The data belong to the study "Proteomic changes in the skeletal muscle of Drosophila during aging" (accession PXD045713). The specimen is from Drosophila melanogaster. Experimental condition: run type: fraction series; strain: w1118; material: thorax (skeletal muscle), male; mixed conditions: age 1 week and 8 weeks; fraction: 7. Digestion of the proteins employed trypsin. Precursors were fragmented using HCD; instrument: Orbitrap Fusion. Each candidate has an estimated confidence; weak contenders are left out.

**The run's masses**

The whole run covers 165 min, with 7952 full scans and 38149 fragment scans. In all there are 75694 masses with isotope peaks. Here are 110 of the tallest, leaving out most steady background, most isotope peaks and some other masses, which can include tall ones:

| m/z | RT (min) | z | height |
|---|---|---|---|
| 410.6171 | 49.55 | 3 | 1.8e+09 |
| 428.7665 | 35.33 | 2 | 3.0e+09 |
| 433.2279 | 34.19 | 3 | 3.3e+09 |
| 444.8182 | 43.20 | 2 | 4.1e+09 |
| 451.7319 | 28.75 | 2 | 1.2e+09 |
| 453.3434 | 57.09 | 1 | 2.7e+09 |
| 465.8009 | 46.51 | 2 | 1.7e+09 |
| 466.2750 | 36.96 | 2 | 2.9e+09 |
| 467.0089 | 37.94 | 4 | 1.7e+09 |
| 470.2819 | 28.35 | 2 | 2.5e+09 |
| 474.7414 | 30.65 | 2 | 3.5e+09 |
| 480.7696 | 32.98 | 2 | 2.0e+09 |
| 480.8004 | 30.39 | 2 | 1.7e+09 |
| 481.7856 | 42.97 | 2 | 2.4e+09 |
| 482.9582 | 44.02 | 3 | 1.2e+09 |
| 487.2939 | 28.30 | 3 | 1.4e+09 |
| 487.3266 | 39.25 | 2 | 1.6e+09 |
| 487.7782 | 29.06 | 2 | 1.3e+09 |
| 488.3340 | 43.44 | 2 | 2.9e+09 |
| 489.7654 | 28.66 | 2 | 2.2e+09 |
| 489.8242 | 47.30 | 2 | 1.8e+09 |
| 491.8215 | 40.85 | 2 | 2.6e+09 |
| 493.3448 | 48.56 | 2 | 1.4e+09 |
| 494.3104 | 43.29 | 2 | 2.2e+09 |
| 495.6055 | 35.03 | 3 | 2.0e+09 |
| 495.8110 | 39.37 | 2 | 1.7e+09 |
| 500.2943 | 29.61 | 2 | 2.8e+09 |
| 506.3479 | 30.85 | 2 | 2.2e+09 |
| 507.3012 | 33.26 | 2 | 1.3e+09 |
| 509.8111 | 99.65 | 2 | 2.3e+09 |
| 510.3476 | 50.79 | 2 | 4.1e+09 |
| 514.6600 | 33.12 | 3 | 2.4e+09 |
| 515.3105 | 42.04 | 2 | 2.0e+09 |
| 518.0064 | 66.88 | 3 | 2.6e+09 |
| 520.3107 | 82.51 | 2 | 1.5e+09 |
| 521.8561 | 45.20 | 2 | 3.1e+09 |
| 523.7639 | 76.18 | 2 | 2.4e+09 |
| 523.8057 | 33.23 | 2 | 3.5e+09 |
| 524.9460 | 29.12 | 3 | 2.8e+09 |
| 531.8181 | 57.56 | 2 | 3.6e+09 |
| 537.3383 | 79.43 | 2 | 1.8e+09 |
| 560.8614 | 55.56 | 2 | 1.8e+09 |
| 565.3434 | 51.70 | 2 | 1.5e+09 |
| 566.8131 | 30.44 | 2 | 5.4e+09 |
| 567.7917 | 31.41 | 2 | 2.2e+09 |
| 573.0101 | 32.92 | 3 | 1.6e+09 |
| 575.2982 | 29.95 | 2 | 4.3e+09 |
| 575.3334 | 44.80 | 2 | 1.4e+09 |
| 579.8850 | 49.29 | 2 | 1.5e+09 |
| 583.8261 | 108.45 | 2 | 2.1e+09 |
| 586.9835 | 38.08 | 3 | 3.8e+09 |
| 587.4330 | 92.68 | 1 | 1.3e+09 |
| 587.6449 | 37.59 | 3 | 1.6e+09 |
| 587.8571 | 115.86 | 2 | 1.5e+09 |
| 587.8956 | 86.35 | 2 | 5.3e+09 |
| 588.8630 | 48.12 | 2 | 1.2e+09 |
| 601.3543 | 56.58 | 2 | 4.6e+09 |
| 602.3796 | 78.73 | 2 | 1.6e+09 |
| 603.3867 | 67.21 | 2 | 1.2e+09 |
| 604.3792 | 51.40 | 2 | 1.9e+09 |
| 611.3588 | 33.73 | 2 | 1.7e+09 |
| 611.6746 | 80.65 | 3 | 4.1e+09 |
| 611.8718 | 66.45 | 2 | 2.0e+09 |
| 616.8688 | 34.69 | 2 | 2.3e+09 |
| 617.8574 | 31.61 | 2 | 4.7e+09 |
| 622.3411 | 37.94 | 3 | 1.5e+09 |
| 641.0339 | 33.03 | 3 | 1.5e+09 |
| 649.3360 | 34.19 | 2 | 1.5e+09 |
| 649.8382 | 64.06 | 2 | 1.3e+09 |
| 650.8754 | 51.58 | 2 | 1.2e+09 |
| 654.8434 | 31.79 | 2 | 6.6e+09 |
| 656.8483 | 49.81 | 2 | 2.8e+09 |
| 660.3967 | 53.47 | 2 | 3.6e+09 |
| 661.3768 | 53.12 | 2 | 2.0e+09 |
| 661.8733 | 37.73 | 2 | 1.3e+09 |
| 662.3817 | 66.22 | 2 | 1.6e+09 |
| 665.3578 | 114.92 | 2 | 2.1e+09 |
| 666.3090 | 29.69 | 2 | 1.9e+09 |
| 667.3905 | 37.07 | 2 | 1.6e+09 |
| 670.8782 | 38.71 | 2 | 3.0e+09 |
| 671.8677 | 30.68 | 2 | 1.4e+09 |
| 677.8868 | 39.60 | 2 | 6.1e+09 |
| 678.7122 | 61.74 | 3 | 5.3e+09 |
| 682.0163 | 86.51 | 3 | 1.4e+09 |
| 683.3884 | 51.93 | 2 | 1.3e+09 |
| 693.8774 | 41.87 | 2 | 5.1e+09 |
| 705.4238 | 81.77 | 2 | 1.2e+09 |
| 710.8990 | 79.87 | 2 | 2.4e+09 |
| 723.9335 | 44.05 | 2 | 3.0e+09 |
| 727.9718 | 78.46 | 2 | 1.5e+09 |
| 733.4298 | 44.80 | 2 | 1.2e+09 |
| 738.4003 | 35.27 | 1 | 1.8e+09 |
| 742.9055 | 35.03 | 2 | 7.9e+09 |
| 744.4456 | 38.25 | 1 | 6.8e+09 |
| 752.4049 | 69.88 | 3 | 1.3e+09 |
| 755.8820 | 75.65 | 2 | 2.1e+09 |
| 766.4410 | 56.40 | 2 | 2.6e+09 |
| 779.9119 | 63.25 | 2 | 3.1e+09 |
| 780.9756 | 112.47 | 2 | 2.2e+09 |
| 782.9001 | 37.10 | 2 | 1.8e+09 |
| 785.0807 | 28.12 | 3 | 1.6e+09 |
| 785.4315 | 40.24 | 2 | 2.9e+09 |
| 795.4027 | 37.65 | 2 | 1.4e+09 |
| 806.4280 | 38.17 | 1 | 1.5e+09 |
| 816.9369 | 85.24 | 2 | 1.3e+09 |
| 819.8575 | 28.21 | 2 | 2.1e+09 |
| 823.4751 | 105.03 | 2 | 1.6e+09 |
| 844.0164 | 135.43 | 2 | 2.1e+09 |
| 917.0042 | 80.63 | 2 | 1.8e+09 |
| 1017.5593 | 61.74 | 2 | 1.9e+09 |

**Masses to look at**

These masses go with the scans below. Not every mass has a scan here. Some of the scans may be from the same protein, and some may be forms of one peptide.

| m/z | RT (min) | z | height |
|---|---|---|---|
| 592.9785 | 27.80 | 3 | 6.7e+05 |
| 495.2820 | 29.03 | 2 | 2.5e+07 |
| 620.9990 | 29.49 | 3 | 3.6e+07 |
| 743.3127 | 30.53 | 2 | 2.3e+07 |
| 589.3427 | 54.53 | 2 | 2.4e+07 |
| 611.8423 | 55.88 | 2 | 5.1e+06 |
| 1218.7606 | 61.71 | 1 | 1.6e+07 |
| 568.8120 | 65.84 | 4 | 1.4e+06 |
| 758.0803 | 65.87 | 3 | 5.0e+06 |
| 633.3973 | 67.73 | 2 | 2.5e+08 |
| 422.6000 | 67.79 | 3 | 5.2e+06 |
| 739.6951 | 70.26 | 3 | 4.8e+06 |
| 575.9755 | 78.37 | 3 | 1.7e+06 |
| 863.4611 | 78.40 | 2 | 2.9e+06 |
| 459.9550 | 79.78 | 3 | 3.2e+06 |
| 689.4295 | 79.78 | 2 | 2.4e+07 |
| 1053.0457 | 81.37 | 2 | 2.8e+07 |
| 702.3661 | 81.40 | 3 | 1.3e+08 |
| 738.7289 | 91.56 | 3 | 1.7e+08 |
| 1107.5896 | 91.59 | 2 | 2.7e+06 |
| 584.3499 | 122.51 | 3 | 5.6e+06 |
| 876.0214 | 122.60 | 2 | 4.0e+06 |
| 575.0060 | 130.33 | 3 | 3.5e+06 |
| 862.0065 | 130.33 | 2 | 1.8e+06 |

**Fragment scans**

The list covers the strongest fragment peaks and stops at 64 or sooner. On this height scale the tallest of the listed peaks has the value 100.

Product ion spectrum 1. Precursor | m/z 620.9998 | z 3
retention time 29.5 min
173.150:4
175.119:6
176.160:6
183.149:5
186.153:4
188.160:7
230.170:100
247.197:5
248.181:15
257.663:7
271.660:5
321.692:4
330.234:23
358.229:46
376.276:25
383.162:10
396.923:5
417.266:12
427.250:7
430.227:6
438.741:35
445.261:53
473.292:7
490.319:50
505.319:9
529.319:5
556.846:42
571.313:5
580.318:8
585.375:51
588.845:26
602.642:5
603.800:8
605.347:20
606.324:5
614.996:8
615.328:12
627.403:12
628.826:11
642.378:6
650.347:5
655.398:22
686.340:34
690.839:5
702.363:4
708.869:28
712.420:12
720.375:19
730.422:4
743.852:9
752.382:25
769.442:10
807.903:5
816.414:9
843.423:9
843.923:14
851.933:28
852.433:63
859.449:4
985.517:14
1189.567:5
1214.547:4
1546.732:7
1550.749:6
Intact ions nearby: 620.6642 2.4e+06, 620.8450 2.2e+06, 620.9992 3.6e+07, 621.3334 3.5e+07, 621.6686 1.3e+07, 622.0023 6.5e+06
Putative peptide: (+229.16)-QSPIGGTDRDDNK(+229.16) (confidence 0.99)
What each peak is:
376.276 → y1
490.319 → y2
605.347 → y3
720.375 → y4
438.741 → y5^2
603.800 → y9^2
708.869 → y11^2
752.382 → y12^2
358.229 → b1
445.261 → b2
655.398 → b4
712.420 → b5
769.442 → b6
985.517 → b8
571.313 → b9^2
628.826 → b10^2
686.340 → b11^2
473.292 → y2-17
702.363 → y4-18
859.449 → y5-17
430.227 → y5-17^2
1189.567 → y9-17
427.250 → b2-18
330.234 → a1
417.266 → a2
627.403 → a4
614.996 → parent-18^3
615.328 → parent-17^3
230.170 → whole tag

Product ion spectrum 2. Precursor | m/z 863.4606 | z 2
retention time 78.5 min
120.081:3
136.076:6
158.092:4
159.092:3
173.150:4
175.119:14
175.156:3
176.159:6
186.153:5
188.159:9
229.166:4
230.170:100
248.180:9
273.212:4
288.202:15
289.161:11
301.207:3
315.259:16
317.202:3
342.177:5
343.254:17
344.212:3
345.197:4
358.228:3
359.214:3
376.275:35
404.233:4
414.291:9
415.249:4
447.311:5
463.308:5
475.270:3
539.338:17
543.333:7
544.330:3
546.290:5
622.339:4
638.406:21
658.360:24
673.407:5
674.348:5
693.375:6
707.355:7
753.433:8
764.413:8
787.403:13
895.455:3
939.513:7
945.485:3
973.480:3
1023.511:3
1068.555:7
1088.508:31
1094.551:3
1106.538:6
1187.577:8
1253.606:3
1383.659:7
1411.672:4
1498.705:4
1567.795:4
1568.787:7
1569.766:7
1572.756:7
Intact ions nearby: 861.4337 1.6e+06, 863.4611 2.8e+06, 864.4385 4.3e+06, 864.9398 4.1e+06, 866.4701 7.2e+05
Putative peptide: (+229.16)-IAEDEWDVYK(+229.16) (confidence 0.99)
What each peak is:
376.275 → y1
539.338 → y2
638.406 → y3
753.433 → y4
939.513 → y5
1068.555 → y6
1383.659 → y9
343.254 → b1
414.291 → b2
543.333 → b3
658.360 → b4
787.403 → b5
973.480 → b6
1088.508 → b7
1187.577 → b8
315.259 → a1
945.485 → a6
136.076 → immonium Y
159.092 → immonium W
230.170 → whole tag
Probably mixed in: (+229.16)-SSAFAAMQAFQPSR, 2+, precursor 864.44. Ions: y1 175.119, b2 404.233, b3 475.270, b4 622.339, b5 693.375, b6 764.413, b7 895.455, b8 1023.511, b9 1094.551, y10 1106.538, y11 1253.606, y13 1411.672

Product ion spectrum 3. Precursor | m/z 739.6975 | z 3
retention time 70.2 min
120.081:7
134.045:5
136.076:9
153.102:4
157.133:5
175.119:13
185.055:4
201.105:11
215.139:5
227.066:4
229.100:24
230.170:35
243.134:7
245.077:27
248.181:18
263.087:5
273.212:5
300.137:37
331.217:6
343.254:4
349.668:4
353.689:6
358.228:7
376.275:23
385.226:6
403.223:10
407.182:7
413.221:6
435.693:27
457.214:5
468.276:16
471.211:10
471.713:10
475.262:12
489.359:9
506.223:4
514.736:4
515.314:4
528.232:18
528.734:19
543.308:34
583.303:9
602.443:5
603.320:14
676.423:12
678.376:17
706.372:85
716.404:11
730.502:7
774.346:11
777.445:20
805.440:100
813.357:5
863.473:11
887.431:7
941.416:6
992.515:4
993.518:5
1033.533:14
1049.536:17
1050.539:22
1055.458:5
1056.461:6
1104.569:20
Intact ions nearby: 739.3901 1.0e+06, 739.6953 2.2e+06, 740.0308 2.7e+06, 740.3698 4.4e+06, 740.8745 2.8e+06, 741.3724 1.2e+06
Putative peptide: (+229.16)-THDDDGANLGEFLQAGATR (confidence 0.99)
What each peak is:
175.119 → y1
475.262 → y5
603.320 → y6
716.404 → y7
863.473 → y8
992.515 → y9
1049.536 → y10
331.217 → b1
468.276 → b2
583.303 → b3
349.668 → b4^2
813.357 → b5
407.182 → b5^2
435.693 → b6^2
941.416 → b7
471.211 → b7^2
1055.458 → b8
528.232 → b8^2
120.081 → immonium F
230.170 → whole tag
471.713 → b7^2 M+1
528.734 → b8^2 M+1
993.518 → y9 M+1
1056.461 → b8 M+1

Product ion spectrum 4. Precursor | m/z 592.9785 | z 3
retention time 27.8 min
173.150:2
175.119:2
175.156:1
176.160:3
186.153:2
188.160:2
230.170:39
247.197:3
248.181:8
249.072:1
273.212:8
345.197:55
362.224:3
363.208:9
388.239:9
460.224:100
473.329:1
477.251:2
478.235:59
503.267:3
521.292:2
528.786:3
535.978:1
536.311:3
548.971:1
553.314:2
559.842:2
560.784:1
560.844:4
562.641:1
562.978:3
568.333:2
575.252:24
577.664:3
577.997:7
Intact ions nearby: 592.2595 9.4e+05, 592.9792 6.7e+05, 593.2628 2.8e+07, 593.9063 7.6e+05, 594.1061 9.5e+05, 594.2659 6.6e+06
Putative peptide: (+229.16)-NAGHM(+15.99)APHDQPK(+229.16) (confidence 0.30); else another sequence or form (confidence 0.70)
What each peak is:
473.329 → y2
230.170 → whole tag

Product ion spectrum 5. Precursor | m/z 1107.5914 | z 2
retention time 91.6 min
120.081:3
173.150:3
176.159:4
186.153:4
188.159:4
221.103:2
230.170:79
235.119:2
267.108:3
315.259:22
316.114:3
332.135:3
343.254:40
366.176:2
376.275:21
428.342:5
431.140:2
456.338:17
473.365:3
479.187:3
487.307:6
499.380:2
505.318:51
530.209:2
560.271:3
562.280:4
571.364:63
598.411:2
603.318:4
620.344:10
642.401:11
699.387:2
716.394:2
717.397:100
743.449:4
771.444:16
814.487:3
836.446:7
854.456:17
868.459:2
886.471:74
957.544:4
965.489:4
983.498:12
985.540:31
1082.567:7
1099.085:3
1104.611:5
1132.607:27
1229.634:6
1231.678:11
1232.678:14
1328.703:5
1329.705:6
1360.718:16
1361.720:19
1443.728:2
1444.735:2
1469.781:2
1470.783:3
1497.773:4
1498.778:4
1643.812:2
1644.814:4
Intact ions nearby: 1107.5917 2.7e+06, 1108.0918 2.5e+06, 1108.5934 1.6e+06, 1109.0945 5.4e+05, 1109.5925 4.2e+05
Putative peptide: (+229.16)-LLDAEDVFVEHPDEK(+229.16) (confidence 0.99)
What each peak is:
376.275 → y1
505.318 → y2
620.344 → y3
717.397 → y4
854.456 → y5
983.498 → y6
1082.567 → y7
1229.634 → y8
1328.703 → y9
1443.728 → y10
1643.812 → y12
343.254 → b1
456.338 → b2
571.364 → b3
642.401 → b4
771.444 → b5
886.471 → b6
985.540 → b7
1132.607 → b8
1231.678 → b9
1360.718 → b10
1497.773 → b11
487.307 → y2-18
603.318 → y3-17
699.387 → y4-18
836.446 → y5-18
965.489 → y6-18
868.459 → b6-18
315.259 → a1
428.342 → a2
743.449 → a5
957.544 → a7
1104.611 → a8
1469.781 → a11
235.119 → int HP
267.108 → int EH
316.114 → int DAE
366.176 → int VEH
431.140 → int DAED
479.187 → int EHPD
120.081 → immonium F
230.170 → whole tag
1232.678 → b9 M+1
1329.705 → y9 M+1
1361.720 → b10 M+1
1444.735 → y10 M+1
1470.783 → a11 M+1
1498.778 → b11 M+1
1644.814 → y12 M+1

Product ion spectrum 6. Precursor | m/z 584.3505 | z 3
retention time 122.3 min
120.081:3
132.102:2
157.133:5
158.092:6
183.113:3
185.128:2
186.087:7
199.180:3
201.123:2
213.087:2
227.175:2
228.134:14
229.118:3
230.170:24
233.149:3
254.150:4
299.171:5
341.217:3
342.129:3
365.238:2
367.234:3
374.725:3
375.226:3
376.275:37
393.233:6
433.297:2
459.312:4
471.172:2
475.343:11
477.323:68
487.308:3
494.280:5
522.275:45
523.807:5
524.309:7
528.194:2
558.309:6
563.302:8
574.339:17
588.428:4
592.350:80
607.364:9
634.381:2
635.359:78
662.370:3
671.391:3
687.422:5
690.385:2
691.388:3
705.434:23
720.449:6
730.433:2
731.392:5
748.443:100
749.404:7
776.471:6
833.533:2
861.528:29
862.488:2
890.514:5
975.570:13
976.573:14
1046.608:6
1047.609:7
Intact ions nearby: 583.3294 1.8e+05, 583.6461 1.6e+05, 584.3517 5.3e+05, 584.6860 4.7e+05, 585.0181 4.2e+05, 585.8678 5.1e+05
Putative peptide: (+229.16)-YEILLNALDTK(+229.16) (confidence 0.99)
What each peak is:
376.275 → y1
477.323 → y2
592.350 → y3
705.434 → y4
776.471 → y5
890.514 → y6
393.233 → b1
522.275 → b2
635.359 → b3
748.443 → b4
861.528 → b5
975.570 → b6
1046.608 → b7
459.312 → y2-18
574.339 → y3-18
687.422 → y4-18
671.391 → y10-17^2
730.433 → b4-18
365.238 → a1
494.280 → a2
607.364 → a3
720.449 → a4
833.533 → a5
157.133 → int AL-28
158.092 → int NA-28
185.128 → int AL
186.087 → int NA
199.180 → int IL-28
201.123 → int LD-28
227.175 → int IL
228.134 → int LN
229.118 → int LD
299.171 → int LNA
341.217 → int LLN
230.170 → whole tag
976.573 → b6 M+1
1047.609 → b7 M+1

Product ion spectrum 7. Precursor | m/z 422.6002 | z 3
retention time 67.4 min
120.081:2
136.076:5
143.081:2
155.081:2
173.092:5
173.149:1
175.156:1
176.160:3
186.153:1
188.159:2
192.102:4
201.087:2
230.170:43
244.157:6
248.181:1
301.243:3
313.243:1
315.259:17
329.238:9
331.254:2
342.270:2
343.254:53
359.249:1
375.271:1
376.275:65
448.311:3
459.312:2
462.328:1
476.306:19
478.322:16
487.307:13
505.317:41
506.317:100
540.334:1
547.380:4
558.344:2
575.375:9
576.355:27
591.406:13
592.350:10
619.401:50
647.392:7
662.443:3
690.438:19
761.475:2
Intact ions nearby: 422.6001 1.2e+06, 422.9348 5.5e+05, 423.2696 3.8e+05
Putative peptide: (+229.16)-LYLAAEK(+229.16) (confidence 0.99)
What each peak is:
376.275 → y1
505.317 → y2
576.355 → y3
647.392 → y4
343.254 → b1
506.317 → b2
619.401 → b3
690.438 → b4
761.475 → b5
359.249 → y1-17
487.307 → y2-18
244.157 → y2-18^2
558.344 → y3-18
315.259 → a1
478.322 → a2
591.406 → a3
662.443 → a4
143.081 → int AA
173.092 → int AE-28
201.087 → int AE
136.076 → immonium Y
230.170 → whole tag

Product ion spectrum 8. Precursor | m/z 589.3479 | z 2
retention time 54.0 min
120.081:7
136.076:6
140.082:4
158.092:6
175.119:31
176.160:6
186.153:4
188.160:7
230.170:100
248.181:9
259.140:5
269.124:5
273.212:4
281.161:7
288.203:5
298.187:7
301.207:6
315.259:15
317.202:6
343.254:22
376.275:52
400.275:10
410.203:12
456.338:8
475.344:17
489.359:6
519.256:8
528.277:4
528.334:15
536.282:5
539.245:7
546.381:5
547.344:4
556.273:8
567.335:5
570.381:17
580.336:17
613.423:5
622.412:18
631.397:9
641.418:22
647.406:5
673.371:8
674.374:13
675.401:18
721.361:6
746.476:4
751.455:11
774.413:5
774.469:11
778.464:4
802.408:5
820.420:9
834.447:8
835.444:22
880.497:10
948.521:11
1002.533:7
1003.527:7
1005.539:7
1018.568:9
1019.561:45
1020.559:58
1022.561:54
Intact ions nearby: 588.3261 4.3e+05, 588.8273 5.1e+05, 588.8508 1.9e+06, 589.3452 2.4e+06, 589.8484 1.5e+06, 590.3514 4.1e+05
Putative peptide: (+229.16)-LGQFVTQR (confidence 0.98)
What each peak is:
175.119 → y1
835.444 → y7
343.254 → b1
400.275 → b2
528.334 → b3
675.401 → b4
774.469 → b5
158.092 → y1-17
315.259 → a1
647.406 → a4
746.476 → a5
580.336 → parent-18^2
120.081 → immonium F
230.170 → whole tag

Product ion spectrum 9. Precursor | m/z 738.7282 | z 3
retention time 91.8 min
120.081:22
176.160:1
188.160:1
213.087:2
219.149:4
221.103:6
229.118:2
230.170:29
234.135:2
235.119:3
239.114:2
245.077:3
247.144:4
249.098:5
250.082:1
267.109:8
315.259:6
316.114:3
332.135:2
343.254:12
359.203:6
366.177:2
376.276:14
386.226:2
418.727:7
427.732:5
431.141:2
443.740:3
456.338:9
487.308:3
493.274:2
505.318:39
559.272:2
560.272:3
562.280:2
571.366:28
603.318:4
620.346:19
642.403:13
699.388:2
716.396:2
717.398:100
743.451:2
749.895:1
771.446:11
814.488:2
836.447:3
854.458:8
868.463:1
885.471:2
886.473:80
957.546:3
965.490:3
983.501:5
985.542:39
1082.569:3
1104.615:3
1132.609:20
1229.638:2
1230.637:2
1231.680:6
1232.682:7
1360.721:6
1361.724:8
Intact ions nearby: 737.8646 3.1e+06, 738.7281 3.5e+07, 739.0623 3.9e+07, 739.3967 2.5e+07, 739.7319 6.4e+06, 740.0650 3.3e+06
Same neutral mass as scan 5, at another charge and at about the same time. The peaks in common include that scan's y1, y2, y3, y4, y5, y6, y7 and y8.
Putative peptide: (+229.16)-LLDAEDVFVEHPDEK(+229.16) (confidence 0.99)
What each peak is:
376.276 → y1
505.318 → y2
620.346 → y3
717.398 → y4
359.203 → y4^2
854.458 → y5
427.732 → y5^2
983.501 → y6
1082.569 → y7
1229.638 → y8
343.254 → b1
456.338 → b2
571.366 → b3
642.403 → b4
771.446 → b5
886.473 → b6
985.542 → b7
1132.609 → b8
1231.680 → b9
1360.721 → b10
487.308 → y2-18
603.318 → y3-17
699.388 → y4-18
836.447 → y5-18
418.727 → y5-18^2
965.490 → y6-18
868.463 → b6-18
315.259 → a1
743.451 → a5
957.546 → a7
1104.615 → a8
213.087 → int PD
219.149 → int VF-28
229.118 → int LD
235.119 → int HP
239.114 → int EH-28
245.077 → int ED
247.144 → int VF
249.098 → int EH-18
267.109 → int EH
316.114 → int DAE
366.177 → int VEH
431.141 → int DAED
120.081 → immonium F
230.170 → whole tag
1230.637 → y8 M+1
1232.682 → b9 M+1
1361.724 → b10 M+1

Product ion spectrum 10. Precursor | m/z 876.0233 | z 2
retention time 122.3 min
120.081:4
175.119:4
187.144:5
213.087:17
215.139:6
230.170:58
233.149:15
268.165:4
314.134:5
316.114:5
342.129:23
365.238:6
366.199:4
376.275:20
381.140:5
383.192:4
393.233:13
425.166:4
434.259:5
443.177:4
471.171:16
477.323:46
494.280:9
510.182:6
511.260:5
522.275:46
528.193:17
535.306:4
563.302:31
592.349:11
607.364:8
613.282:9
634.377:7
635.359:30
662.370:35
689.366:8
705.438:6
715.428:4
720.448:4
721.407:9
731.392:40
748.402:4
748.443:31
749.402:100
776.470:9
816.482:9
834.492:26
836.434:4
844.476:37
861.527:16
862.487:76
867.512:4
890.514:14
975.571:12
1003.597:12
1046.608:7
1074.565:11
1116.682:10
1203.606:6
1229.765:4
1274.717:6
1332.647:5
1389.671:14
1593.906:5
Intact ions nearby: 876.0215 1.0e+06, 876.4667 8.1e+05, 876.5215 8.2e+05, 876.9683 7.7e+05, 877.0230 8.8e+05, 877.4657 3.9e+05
The same neutral mass as scan 6, at another charge and at about the same time. The peaks in common include scan 6's b6, b7, y1, y2, y3, y4, y5 and y6.
Putative peptide: (+229.16)-YEILLNALDTK(+229.16) (confidence 0.99)
What each peak is:
376.275 → y1
477.323 → y2
592.349 → y3
705.438 → y4
776.470 → y5
890.514 → y6
1003.597 → y7
1116.682 → y8
1229.765 → y9
393.233 → b1
522.275 → b2
635.359 → b3
748.443 → b4
861.527 → b5
975.571 → b6
1046.608 → b7
1274.717 → b9
365.238 → a1
494.280 → a2
607.364 → a3
720.448 → a4
867.512 → parent-17^2
230.170 → whole tag

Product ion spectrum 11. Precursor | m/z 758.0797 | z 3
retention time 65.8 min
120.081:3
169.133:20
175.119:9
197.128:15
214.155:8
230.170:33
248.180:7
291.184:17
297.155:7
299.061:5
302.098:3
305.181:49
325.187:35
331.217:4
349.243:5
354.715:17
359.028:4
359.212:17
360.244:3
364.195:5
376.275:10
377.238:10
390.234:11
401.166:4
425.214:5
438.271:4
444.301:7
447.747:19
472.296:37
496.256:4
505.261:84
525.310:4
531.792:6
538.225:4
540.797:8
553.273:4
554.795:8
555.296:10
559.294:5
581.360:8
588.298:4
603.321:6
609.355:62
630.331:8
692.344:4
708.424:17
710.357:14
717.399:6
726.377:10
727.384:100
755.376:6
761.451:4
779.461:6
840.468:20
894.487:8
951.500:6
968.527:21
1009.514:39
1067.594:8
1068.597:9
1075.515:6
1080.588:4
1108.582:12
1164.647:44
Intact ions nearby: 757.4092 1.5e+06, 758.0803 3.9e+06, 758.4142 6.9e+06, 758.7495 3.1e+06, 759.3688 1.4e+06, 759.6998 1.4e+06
Putative peptide: (+229.16)-EIHVADDVPVQIPAQQQR (confidence 0.99)
What each peak is:
175.119 → y1
559.294 → y4
630.331 → y5
727.384 → y6
364.195 → y6^2
840.468 → y7
968.527 → y8
1067.594 → y9
1164.647 → y10
555.296 → y15^3
359.212 → b1
472.296 → b2
609.355 → b3
305.181 → b3^2
708.424 → b4
354.715 → b4^2
779.461 → b5
390.234 → b5^2
894.487 → b6
447.747 → b6^2
1009.514 → b7
505.261 → b7^2
1108.582 → b8
554.795 → b8^2
603.321 → b9^2
710.357 → y6-17
951.500 → y8-17
761.451 → b5-18
496.256 → b7-18^2
331.217 → a1
444.301 → a2
581.360 → a3
1080.588 → a8
169.133 → int VP-28
197.128 → int VP
297.155 → int PAQ
302.098 → int ADD
325.187 → int PVQ
401.166 → int VADD
425.214 → int PAQQ
438.271 → int PVQI
553.273 → int PAQQQ
230.170 → whole tag
1068.597 → y9 M+1

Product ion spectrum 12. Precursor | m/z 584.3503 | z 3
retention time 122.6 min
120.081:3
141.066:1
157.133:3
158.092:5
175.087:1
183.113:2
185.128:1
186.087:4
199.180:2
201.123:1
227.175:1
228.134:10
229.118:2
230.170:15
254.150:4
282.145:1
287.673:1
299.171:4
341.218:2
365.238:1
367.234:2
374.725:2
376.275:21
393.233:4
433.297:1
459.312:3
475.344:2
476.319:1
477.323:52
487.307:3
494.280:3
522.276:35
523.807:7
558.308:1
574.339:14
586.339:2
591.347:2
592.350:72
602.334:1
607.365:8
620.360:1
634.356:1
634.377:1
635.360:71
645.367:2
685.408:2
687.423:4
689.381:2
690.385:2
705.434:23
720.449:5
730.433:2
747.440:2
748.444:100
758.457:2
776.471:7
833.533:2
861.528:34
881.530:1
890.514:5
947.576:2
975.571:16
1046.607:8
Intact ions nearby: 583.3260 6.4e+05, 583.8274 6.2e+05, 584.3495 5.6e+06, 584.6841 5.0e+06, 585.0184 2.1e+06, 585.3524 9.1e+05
The same precursor as scan 6 and at about the same time. The peaks in common include that scan's b6, b7, y1, y2, y3, y4, y5 and y6.
Putative peptide: (+229.16)-YEILLNALDTK(+229.16) (confidence 0.99)
What each peak is:
376.275 → y1
477.323 → y2
592.350 → y3
705.434 → y4
776.471 → y5
890.514 → y6
393.233 → b1
522.276 → b2
635.360 → b3
748.444 → b4
861.528 → b5
975.571 → b6
1046.607 → b7
459.312 → y2-18
574.339 → y3-18
287.673 → y3-18^2
687.423 → y4-18
758.457 → y5-18
730.433 → b4-18
365.238 → a1
494.280 → a2
607.365 → a3
720.449 → a4
833.533 → a5
947.576 → a6
157.133 → int AL-28
158.092 → int NA-28
185.128 → int AL
186.087 → int NA
199.180 → int IL-28
201.123 → int LD-28
227.175 → int IL
228.134 → int LN
229.118 → int LD
299.171 → int LNA
341.218 → int LLN
230.170 → whole tag

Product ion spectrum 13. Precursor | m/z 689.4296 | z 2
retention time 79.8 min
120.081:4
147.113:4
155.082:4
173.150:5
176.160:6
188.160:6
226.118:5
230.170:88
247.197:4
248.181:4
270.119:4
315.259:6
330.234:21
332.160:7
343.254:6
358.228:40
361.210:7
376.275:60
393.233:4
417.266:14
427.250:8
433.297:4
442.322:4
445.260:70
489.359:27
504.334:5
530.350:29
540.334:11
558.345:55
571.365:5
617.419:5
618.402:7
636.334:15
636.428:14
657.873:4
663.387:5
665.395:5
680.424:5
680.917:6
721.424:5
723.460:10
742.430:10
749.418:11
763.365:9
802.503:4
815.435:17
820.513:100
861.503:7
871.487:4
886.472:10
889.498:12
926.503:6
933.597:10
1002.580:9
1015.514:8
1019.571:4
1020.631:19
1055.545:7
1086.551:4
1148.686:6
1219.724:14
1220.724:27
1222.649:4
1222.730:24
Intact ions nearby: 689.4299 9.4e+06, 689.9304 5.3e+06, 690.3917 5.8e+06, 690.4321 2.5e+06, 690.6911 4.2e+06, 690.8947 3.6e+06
Putative peptide: (+229.16)-QSLPSFIK(+229.16) (confidence 0.99)
What each peak is:
376.275 → y1
489.359 → y2
636.428 → y3
723.460 → y4
820.513 → y5
933.597 → y6
1020.631 → y7
358.228 → b1
445.260 → b2
558.345 → b3
742.430 → b5
889.498 → b6
1002.580 → b7
802.503 → y5-18
427.250 → b2-18
540.334 → b3-18
871.487 → b6-18
330.234 → a1
417.266 → a2
530.350 → a3
861.503 → a6
680.424 → parent-18^2
680.917 → parent-17^2
332.160 → int PSF
120.081 → immonium F
230.170 → whole tag
Probably mixed in: (+229.16)-MWTDLAGK(+229.16), 2+, precursor 690.39. Ions: y2 433.297, y3 504.334, y4 617.419, b4 763.365, y7 1019.571

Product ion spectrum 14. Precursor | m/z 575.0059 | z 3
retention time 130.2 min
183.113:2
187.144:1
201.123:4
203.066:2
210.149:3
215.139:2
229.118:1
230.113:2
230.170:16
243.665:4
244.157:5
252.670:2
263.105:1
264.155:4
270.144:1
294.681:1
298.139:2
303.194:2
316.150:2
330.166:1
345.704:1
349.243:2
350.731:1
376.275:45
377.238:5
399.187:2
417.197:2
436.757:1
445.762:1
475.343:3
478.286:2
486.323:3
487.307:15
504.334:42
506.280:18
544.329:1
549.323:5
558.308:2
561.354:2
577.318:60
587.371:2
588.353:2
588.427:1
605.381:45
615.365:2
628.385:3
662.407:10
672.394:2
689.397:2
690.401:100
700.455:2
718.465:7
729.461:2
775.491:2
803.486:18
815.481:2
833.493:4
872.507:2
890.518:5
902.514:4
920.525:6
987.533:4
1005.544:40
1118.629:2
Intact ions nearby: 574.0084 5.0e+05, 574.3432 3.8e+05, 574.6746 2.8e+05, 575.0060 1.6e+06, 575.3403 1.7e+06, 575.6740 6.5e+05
Putative peptide: (+229.16)-FEALISDLTQK(+229.16) (confidence 0.99)
What each peak is:
376.275 → y1
504.334 → y2
252.670 → y2^2
605.381 → y3
303.194 → y3^2
718.465 → y4
833.493 → y5
920.525 → y6
377.238 → b1
506.280 → b2
577.318 → b3
690.401 → b4
803.486 → b5
890.518 → b6
1005.544 → b7
1118.629 → b8
486.323 → y2-18
487.307 → y2-17
244.157 → y2-17^2
587.371 → y3-18
588.353 → y3-17
294.681 → y3-17^2
700.455 → y4-18
350.731 → y4-18^2
815.481 → y5-18
902.514 → y6-18
672.394 → b4-18
872.507 → b6-18
987.533 → b7-18
349.243 → a1
478.286 → a2
549.323 → a3
662.407 → a4
775.491 → a5
183.113 → int IS-18
187.144 → int LT-28
201.123 → int IS
203.066 → int SD
215.139 → int LT
229.118 → int DL
230.113 → int TQ
298.139 → int ISD-18
316.150 → int ISD
330.166 → int DLT
417.197 → int SDLT
230.170 → whole tag

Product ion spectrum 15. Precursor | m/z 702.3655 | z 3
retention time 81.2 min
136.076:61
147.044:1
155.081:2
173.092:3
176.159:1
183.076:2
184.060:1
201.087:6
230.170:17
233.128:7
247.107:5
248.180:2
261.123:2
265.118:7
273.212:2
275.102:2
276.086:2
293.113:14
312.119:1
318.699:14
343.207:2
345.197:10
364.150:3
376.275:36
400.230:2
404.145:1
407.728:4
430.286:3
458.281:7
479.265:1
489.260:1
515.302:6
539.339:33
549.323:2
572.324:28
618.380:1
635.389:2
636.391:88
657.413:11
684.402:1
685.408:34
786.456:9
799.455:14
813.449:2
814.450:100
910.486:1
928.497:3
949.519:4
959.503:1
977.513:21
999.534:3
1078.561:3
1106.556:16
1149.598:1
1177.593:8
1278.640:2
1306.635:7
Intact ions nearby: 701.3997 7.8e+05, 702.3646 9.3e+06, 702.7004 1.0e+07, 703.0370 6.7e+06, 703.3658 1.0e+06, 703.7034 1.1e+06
Putative peptide: (+229.16)-DIGGLEYEAEYPYK(+229.16) (confidence 0.99)
What each peak is:
376.275 → y1
539.339 → y2
636.391 → y3
318.699 → y3^2
799.455 → y4
400.230 → y4^2
928.497 → y5
999.534 → y6
345.197 → b1
458.281 → b2
515.302 → b3
572.324 → b4
685.408 → b5
814.450 → b6
977.513 → b7
1106.556 → b8
1177.593 → b9
1306.635 → b10
618.380 → y3-18
910.486 → y5-18
959.503 → b7-18
430.286 → a2
657.413 → a5
786.456 → a6
949.519 → a7
1078.561 → a8
1149.598 → a9
1278.640 → a10
173.092 → int EA-28
183.076 → int EA-18
201.087 → int EA
233.128 → int YP-28
261.123 → int YP
265.118 → int EY-28
275.102 → int EY-18
293.113 → int EY
364.150 → int YEA
136.076 → immonium Y
230.170 → whole tag

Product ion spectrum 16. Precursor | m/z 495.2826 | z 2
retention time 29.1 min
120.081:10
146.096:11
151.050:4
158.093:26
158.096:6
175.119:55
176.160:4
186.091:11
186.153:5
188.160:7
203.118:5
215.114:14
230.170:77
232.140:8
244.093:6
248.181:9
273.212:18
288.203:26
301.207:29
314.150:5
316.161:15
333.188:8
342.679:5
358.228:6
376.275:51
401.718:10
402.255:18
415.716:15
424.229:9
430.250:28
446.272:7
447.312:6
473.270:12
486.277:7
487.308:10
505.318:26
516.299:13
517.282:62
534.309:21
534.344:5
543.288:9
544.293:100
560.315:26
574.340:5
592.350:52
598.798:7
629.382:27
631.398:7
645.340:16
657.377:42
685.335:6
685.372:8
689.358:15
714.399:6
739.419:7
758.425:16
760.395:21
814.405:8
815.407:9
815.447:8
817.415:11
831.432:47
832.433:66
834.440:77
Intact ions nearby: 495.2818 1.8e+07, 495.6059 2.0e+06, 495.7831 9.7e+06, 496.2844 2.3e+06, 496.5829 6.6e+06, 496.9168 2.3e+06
Putative peptide: (+229.16)-AENITGR (confidence 0.99)
What each peak is:
175.119 → y1
232.140 → y2
333.188 → y3
446.272 → y4
560.315 → y5
689.358 → y6
301.207 → b1
430.250 → b2
544.293 → b3
657.377 → b4
758.425 → b5
815.447 → b6
158.093 → y1-17
215.114 → y2-17
316.161 → y3-17
543.288 → y5-17
273.212 → a1
402.255 → a2
516.299 → a3
629.382 → a4
486.277 → parent-18^2
230.170 → whole tag

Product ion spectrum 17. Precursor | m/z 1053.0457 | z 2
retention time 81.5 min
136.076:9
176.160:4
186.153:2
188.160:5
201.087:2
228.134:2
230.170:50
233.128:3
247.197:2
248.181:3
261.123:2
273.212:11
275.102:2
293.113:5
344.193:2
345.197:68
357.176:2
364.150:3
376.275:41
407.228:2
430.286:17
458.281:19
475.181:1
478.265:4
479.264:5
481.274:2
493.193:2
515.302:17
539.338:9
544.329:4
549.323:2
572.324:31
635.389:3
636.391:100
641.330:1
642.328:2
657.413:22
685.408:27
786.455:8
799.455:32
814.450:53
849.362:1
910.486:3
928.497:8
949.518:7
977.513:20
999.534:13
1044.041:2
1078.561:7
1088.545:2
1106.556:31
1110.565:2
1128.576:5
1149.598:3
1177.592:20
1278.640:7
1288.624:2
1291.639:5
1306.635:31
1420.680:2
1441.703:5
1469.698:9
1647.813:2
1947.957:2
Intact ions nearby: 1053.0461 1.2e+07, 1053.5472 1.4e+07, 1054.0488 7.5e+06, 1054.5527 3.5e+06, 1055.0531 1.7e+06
Same neutral mass as scan 15, in a different charge state and at about the same time. The peaks in common include that scan's b9, b10, y1, y2, y3, y4, y5 and y6.
Putative peptide: (+229.16)-DIGGLEYEAEYPYK(+229.16) (confidence 0.99)
What each peak is:
376.275 → y1
539.338 → y2
636.391 → y3
799.455 → y4
928.497 → y5
999.534 → y6
1128.576 → y7
1291.639 → y8
1420.680 → y9
1647.813 → y12
345.197 → b1
458.281 → b2
515.302 → b3
572.324 → b4
685.408 → b5
814.450 → b6
977.513 → b7
1106.556 → b8
1177.592 → b9
1306.635 → b10
1469.698 → b11
910.486 → y5-18
1110.565 → y7-18
1088.545 → b8-18
1288.624 → b10-18
430.286 → a2
544.329 → a4
657.413 → a5
786.455 → a6
949.518 → a7
1078.561 → a8
1149.598 → a9
1278.640 → a10
1441.703 → a11
1044.041 → parent-18^2
201.087 → int EA
228.134 → int IGG
233.128 → int YP-28
261.123 → int YP
275.102 → int EY-18
293.113 → int EY
357.176 → int GGLE
364.150 → int YEA
493.193 → int EYEA
136.076 → immonium Y
230.170 → whole tag

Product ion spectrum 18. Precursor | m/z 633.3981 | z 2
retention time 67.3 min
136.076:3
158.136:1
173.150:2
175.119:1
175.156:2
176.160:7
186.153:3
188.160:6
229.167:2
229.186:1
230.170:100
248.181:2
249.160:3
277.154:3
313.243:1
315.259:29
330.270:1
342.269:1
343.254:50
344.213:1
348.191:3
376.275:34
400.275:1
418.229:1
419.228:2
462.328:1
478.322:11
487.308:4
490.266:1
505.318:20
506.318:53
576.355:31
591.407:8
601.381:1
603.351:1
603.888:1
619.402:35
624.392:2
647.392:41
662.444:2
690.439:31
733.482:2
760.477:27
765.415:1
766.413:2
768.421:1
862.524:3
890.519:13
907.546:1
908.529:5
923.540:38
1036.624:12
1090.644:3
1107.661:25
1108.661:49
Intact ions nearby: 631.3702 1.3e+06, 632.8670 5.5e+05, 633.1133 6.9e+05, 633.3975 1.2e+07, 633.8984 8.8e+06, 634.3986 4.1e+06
The same neutral mass as scan 7, at another charge and at about the same time. Shared peaks include that scan's b1, b2, b3, b4, y1, y2, y3 and y4.
Putative peptide: (+229.16)-LYLAAEK(+229.16) (confidence 0.99)
What each peak is:
376.275 → y1
505.318 → y2
576.355 → y3
647.392 → y4
760.477 → y5
923.540 → y6
343.254 → b1
506.318 → b2
619.402 → b3
690.439 → b4
890.519 → b6
487.308 → y2-18
315.259 → a1
478.322 → a2
591.407 → a3
662.444 → a4
862.524 → a6
624.392 → parent-18^2
249.160 → int YL-28
277.154 → int YL
348.191 → int YLA
419.228 → int YLAA
136.076 → immonium Y
230.170 → whole tag

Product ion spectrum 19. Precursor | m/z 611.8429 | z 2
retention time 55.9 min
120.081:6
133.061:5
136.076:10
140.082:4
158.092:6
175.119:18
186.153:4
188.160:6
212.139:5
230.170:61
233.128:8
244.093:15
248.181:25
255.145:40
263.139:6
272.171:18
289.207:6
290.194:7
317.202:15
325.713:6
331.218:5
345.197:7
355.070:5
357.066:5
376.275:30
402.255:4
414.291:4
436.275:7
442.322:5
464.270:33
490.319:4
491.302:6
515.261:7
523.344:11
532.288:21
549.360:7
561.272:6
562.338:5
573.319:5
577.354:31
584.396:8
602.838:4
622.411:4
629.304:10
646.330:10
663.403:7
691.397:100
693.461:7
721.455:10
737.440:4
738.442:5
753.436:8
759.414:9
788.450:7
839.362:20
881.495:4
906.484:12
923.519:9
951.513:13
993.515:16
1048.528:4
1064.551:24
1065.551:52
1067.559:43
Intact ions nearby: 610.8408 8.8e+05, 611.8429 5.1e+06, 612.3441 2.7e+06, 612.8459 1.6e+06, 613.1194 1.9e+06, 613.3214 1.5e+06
Putative peptide: (+229.16)-SFINPYPR (confidence 0.99)
What each peak is:
175.119 → y1
272.171 → y2
532.288 → y4
646.330 → y5
759.414 → y6
906.484 → y7
317.202 → b1
464.270 → b2
577.354 → b3
691.397 → b4
788.450 → b5
951.513 → b6
158.092 → y1-17
255.145 → y2-17
515.261 → y4-17
629.304 → y5-17
289.207 → a1
436.275 → a2
549.360 → a3
663.403 → a4
923.519 → a6
602.838 → parent-18^2
120.081 → immonium F
136.076 → immonium Y
230.170 → whole tag

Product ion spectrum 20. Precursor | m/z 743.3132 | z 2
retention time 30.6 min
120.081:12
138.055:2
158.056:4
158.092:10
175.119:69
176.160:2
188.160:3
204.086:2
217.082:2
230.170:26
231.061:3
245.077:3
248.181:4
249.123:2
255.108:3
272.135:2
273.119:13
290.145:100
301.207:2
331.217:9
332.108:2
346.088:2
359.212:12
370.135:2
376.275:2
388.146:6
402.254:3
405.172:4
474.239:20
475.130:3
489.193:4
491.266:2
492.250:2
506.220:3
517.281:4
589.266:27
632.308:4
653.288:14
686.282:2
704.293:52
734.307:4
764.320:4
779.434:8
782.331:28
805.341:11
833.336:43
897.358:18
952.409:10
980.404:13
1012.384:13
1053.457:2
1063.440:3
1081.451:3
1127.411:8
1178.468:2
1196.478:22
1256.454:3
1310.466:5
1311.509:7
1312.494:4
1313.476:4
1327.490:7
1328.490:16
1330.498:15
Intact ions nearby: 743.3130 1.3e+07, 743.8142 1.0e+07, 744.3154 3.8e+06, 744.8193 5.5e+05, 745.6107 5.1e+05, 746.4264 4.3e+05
Putative peptide: (+229.16)-EDDDEFTDDR (confidence 0.99)
What each peak is:
175.119 → y1
290.145 → y2
405.172 → y3
506.220 → y4
653.288 → y5
782.331 → y6
897.358 → y7
1012.384 → y8
1127.411 → y9
359.212 → b1
474.239 → b2
589.266 → b3
704.293 → b4
833.336 → b5
980.404 → b6
1081.451 → b7
1196.478 → b8
1311.509 → b9
158.092 → y1-17
272.135 → y2-18
273.119 → y2-17
388.146 → y3-17
489.193 → y4-17
764.320 → y6-18
686.282 → b4-18
1063.440 → b7-18
1178.468 → b8-18
331.217 → a1
805.341 → a5
952.409 → a6
1053.457 → a7
734.307 → parent-18^2
217.082 → int TD
231.061 → int DD
245.077 → int DE
249.123 → int FT
332.108 → int TDD
346.088 → int DDD
475.130 → int DDDE
120.081 → immonium F
230.170 → whole tag

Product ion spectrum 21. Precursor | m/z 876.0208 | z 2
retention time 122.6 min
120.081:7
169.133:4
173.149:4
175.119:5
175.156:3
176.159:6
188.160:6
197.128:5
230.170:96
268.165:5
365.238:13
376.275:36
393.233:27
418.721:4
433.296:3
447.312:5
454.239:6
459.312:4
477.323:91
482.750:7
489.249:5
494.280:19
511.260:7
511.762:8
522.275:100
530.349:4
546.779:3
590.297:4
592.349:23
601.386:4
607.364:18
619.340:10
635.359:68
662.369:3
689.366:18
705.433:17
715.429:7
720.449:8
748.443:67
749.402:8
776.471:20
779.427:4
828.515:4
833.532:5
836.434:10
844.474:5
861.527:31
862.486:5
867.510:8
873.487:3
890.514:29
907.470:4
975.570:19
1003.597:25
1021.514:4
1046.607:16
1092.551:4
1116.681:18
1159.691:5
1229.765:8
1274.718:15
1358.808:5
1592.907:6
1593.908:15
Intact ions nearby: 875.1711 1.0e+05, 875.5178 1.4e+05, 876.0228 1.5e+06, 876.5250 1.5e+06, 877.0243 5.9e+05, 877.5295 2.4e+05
Same neutral mass as scan 12, in a different charge state and at about the same time. Recurring here: scan 12's b6, b7, y1, y2, y3, y4, y5 and y6.
Putative peptide: (+229.16)-YEILLNALDTK(+229.16) (confidence 0.99)
What each peak is:
376.275 → y1
477.323 → y2
592.349 → y3
705.433 → y4
776.471 → y5
890.514 → y6
1003.597 → y7
1116.681 → y8
1229.765 → y9
1358.808 → y10
393.233 → b1
522.275 → b2
635.359 → b3
748.443 → b4
861.527 → b5
975.570 → b6
1046.607 → b7
1159.691 → b8
1274.718 → b9
459.312 → y2-18
873.487 → y6-17
365.238 → a1
494.280 → a2
607.364 → a3
720.449 → a4
833.532 → a5
867.510 → parent-17^2
230.170 → whole tag

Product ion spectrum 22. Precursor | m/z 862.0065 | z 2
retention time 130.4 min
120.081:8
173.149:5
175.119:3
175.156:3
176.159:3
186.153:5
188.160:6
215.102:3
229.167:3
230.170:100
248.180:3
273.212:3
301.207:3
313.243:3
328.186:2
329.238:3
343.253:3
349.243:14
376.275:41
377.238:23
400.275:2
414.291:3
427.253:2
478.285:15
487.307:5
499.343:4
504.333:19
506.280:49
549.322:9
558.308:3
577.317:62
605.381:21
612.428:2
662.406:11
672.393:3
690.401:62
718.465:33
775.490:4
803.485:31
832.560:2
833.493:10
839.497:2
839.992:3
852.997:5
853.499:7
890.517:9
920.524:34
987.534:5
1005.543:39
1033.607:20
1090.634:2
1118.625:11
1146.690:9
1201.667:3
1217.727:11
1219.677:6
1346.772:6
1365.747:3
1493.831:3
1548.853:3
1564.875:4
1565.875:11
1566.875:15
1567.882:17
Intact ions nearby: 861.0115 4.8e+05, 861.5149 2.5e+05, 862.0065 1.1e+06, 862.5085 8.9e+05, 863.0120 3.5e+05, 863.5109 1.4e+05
The same neutral mass as scan 14, at another charge and at about the same time. The peaks in common include that scan's b7, b8, y1, y2, y3, y4, y5 and y6.
Putative peptide: (+229.16)-FEALISDLTQK(+229.16) (confidence 0.99)
What each peak is:
376.275 → y1
504.333 → y2
605.381 → y3
718.465 → y4
833.493 → y5
920.524 → y6
1033.607 → y7
1146.690 → y8
1217.727 → y9
1346.772 → y10
377.238 → b1
506.280 → b2
577.317 → b3
690.401 → b4
803.485 → b5
890.517 → b6
1005.543 → b7
1118.625 → b8
1219.677 → b9
487.307 → y2-17
672.393 → b4-18
987.534 → b7-18
1201.667 → b9-18
349.243 → a1
478.285 → a2
549.322 → a3
662.406 → a4
775.490 → a5
1090.634 → a8
852.997 → parent-18^2
853.499 → parent-17^2
427.253 → int EALI
120.081 → immonium F
230.170 → whole tag

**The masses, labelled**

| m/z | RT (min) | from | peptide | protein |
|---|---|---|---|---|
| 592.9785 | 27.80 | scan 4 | (+229.16)-NAGHM(+15.99)APHDQPK(+229.16) (only a guess) | Carboxypeptidase (Q9VDT5), if the peptide is right |
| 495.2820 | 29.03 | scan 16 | (+229.16)-AENITGR | beta-Spec |
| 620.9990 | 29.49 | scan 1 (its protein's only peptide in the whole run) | (+229.16)-QSPIGGTDRDDNK(+229.16) | CG5382 (rests on one peptide) |
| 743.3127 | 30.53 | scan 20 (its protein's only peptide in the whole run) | (+229.16)-EDDDEFTDDR | eas (rests on one peptide) |
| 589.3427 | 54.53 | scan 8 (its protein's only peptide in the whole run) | (+229.16)-LGQFVTQR | Tlk (rests on one peptide) |
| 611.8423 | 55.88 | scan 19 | (+229.16)-SFINPYPR | Carboxypeptidase (Q9VDT5) |
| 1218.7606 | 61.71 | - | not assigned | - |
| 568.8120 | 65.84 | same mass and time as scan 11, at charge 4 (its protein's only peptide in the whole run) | (+229.16)-EIHVADDVPVQIPAQQQR | Msr-110 (rests on one peptide) |
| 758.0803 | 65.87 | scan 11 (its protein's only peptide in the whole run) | (+229.16)-EIHVADDVPVQIPAQQQR | Msr-110 (rests on one peptide) |
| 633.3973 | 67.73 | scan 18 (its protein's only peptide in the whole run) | (+229.16)-LYLAAEK(+229.16) | Fkbp39 (rests on one peptide) |
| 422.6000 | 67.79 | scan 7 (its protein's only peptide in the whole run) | (+229.16)-LYLAAEK(+229.16) | Fkbp39 (rests on one peptide) |
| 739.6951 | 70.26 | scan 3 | (+229.16)-THDDDGANLGEFLQAGATR | Carboxypeptidase (Q9VDT5) |
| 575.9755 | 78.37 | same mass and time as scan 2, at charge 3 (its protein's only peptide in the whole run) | (+229.16)-IAEDEWDVYK(+229.16) | Atg6 (rests on one peptide) |
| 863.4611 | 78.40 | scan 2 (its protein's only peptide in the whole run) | (+229.16)-IAEDEWDVYK(+229.16) | Atg6 (rests on one peptide) |
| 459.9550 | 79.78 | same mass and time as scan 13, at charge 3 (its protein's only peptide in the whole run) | (+229.16)-QSLPSFIK(+229.16) | stac (rests on one peptide) |
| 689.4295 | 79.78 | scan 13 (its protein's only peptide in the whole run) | (+229.16)-QSLPSFIK(+229.16) | stac (rests on one peptide) |
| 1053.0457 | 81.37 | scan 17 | (+229.16)-DIGGLEYEAEYPYK(+229.16) | CtsF |
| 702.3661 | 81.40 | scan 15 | (+229.16)-DIGGLEYEAEYPYK(+229.16) | CtsF |
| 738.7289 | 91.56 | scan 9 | (+229.16)-LLDAEDVFVEHPDEK(+229.16) | beta-Spec |
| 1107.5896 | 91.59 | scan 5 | (+229.16)-LLDAEDVFVEHPDEK(+229.16) | beta-Spec |
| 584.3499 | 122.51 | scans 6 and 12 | (+229.16)-YEILLNALDTK(+229.16) | CtsF |
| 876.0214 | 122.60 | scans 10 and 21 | (+229.16)-YEILLNALDTK(+229.16) | CtsF |
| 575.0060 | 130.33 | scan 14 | (+229.16)-FEALISDLTQK(+229.16) | beta-Spec |
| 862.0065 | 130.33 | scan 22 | (+229.16)-FEALISDLTQK(+229.16) | beta-Spec |

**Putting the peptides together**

- Scans 3 and 19: 2 peptides of Carboxypeptidase (anon-WO02059370.13, Q9VDT5). These scans cover residues 33-40 and 333-351 of its 482 residues. Scan 4 may belong here too.
- Scans 5, 9, 14, 16 and 22: 3 peptides of Spectrin beta chain (beta-Spec, Q00963). These scans cover residues 246-260, 1250-1256 and 1564-1574 of its 2291 residues.
- Scans 6, 10, 12, 15, 17 and 21: 2 peptides of Cathepsin F (CtsF, Q9VN93). These scans cover residues 105-115 and 470-483 of its 614 residues.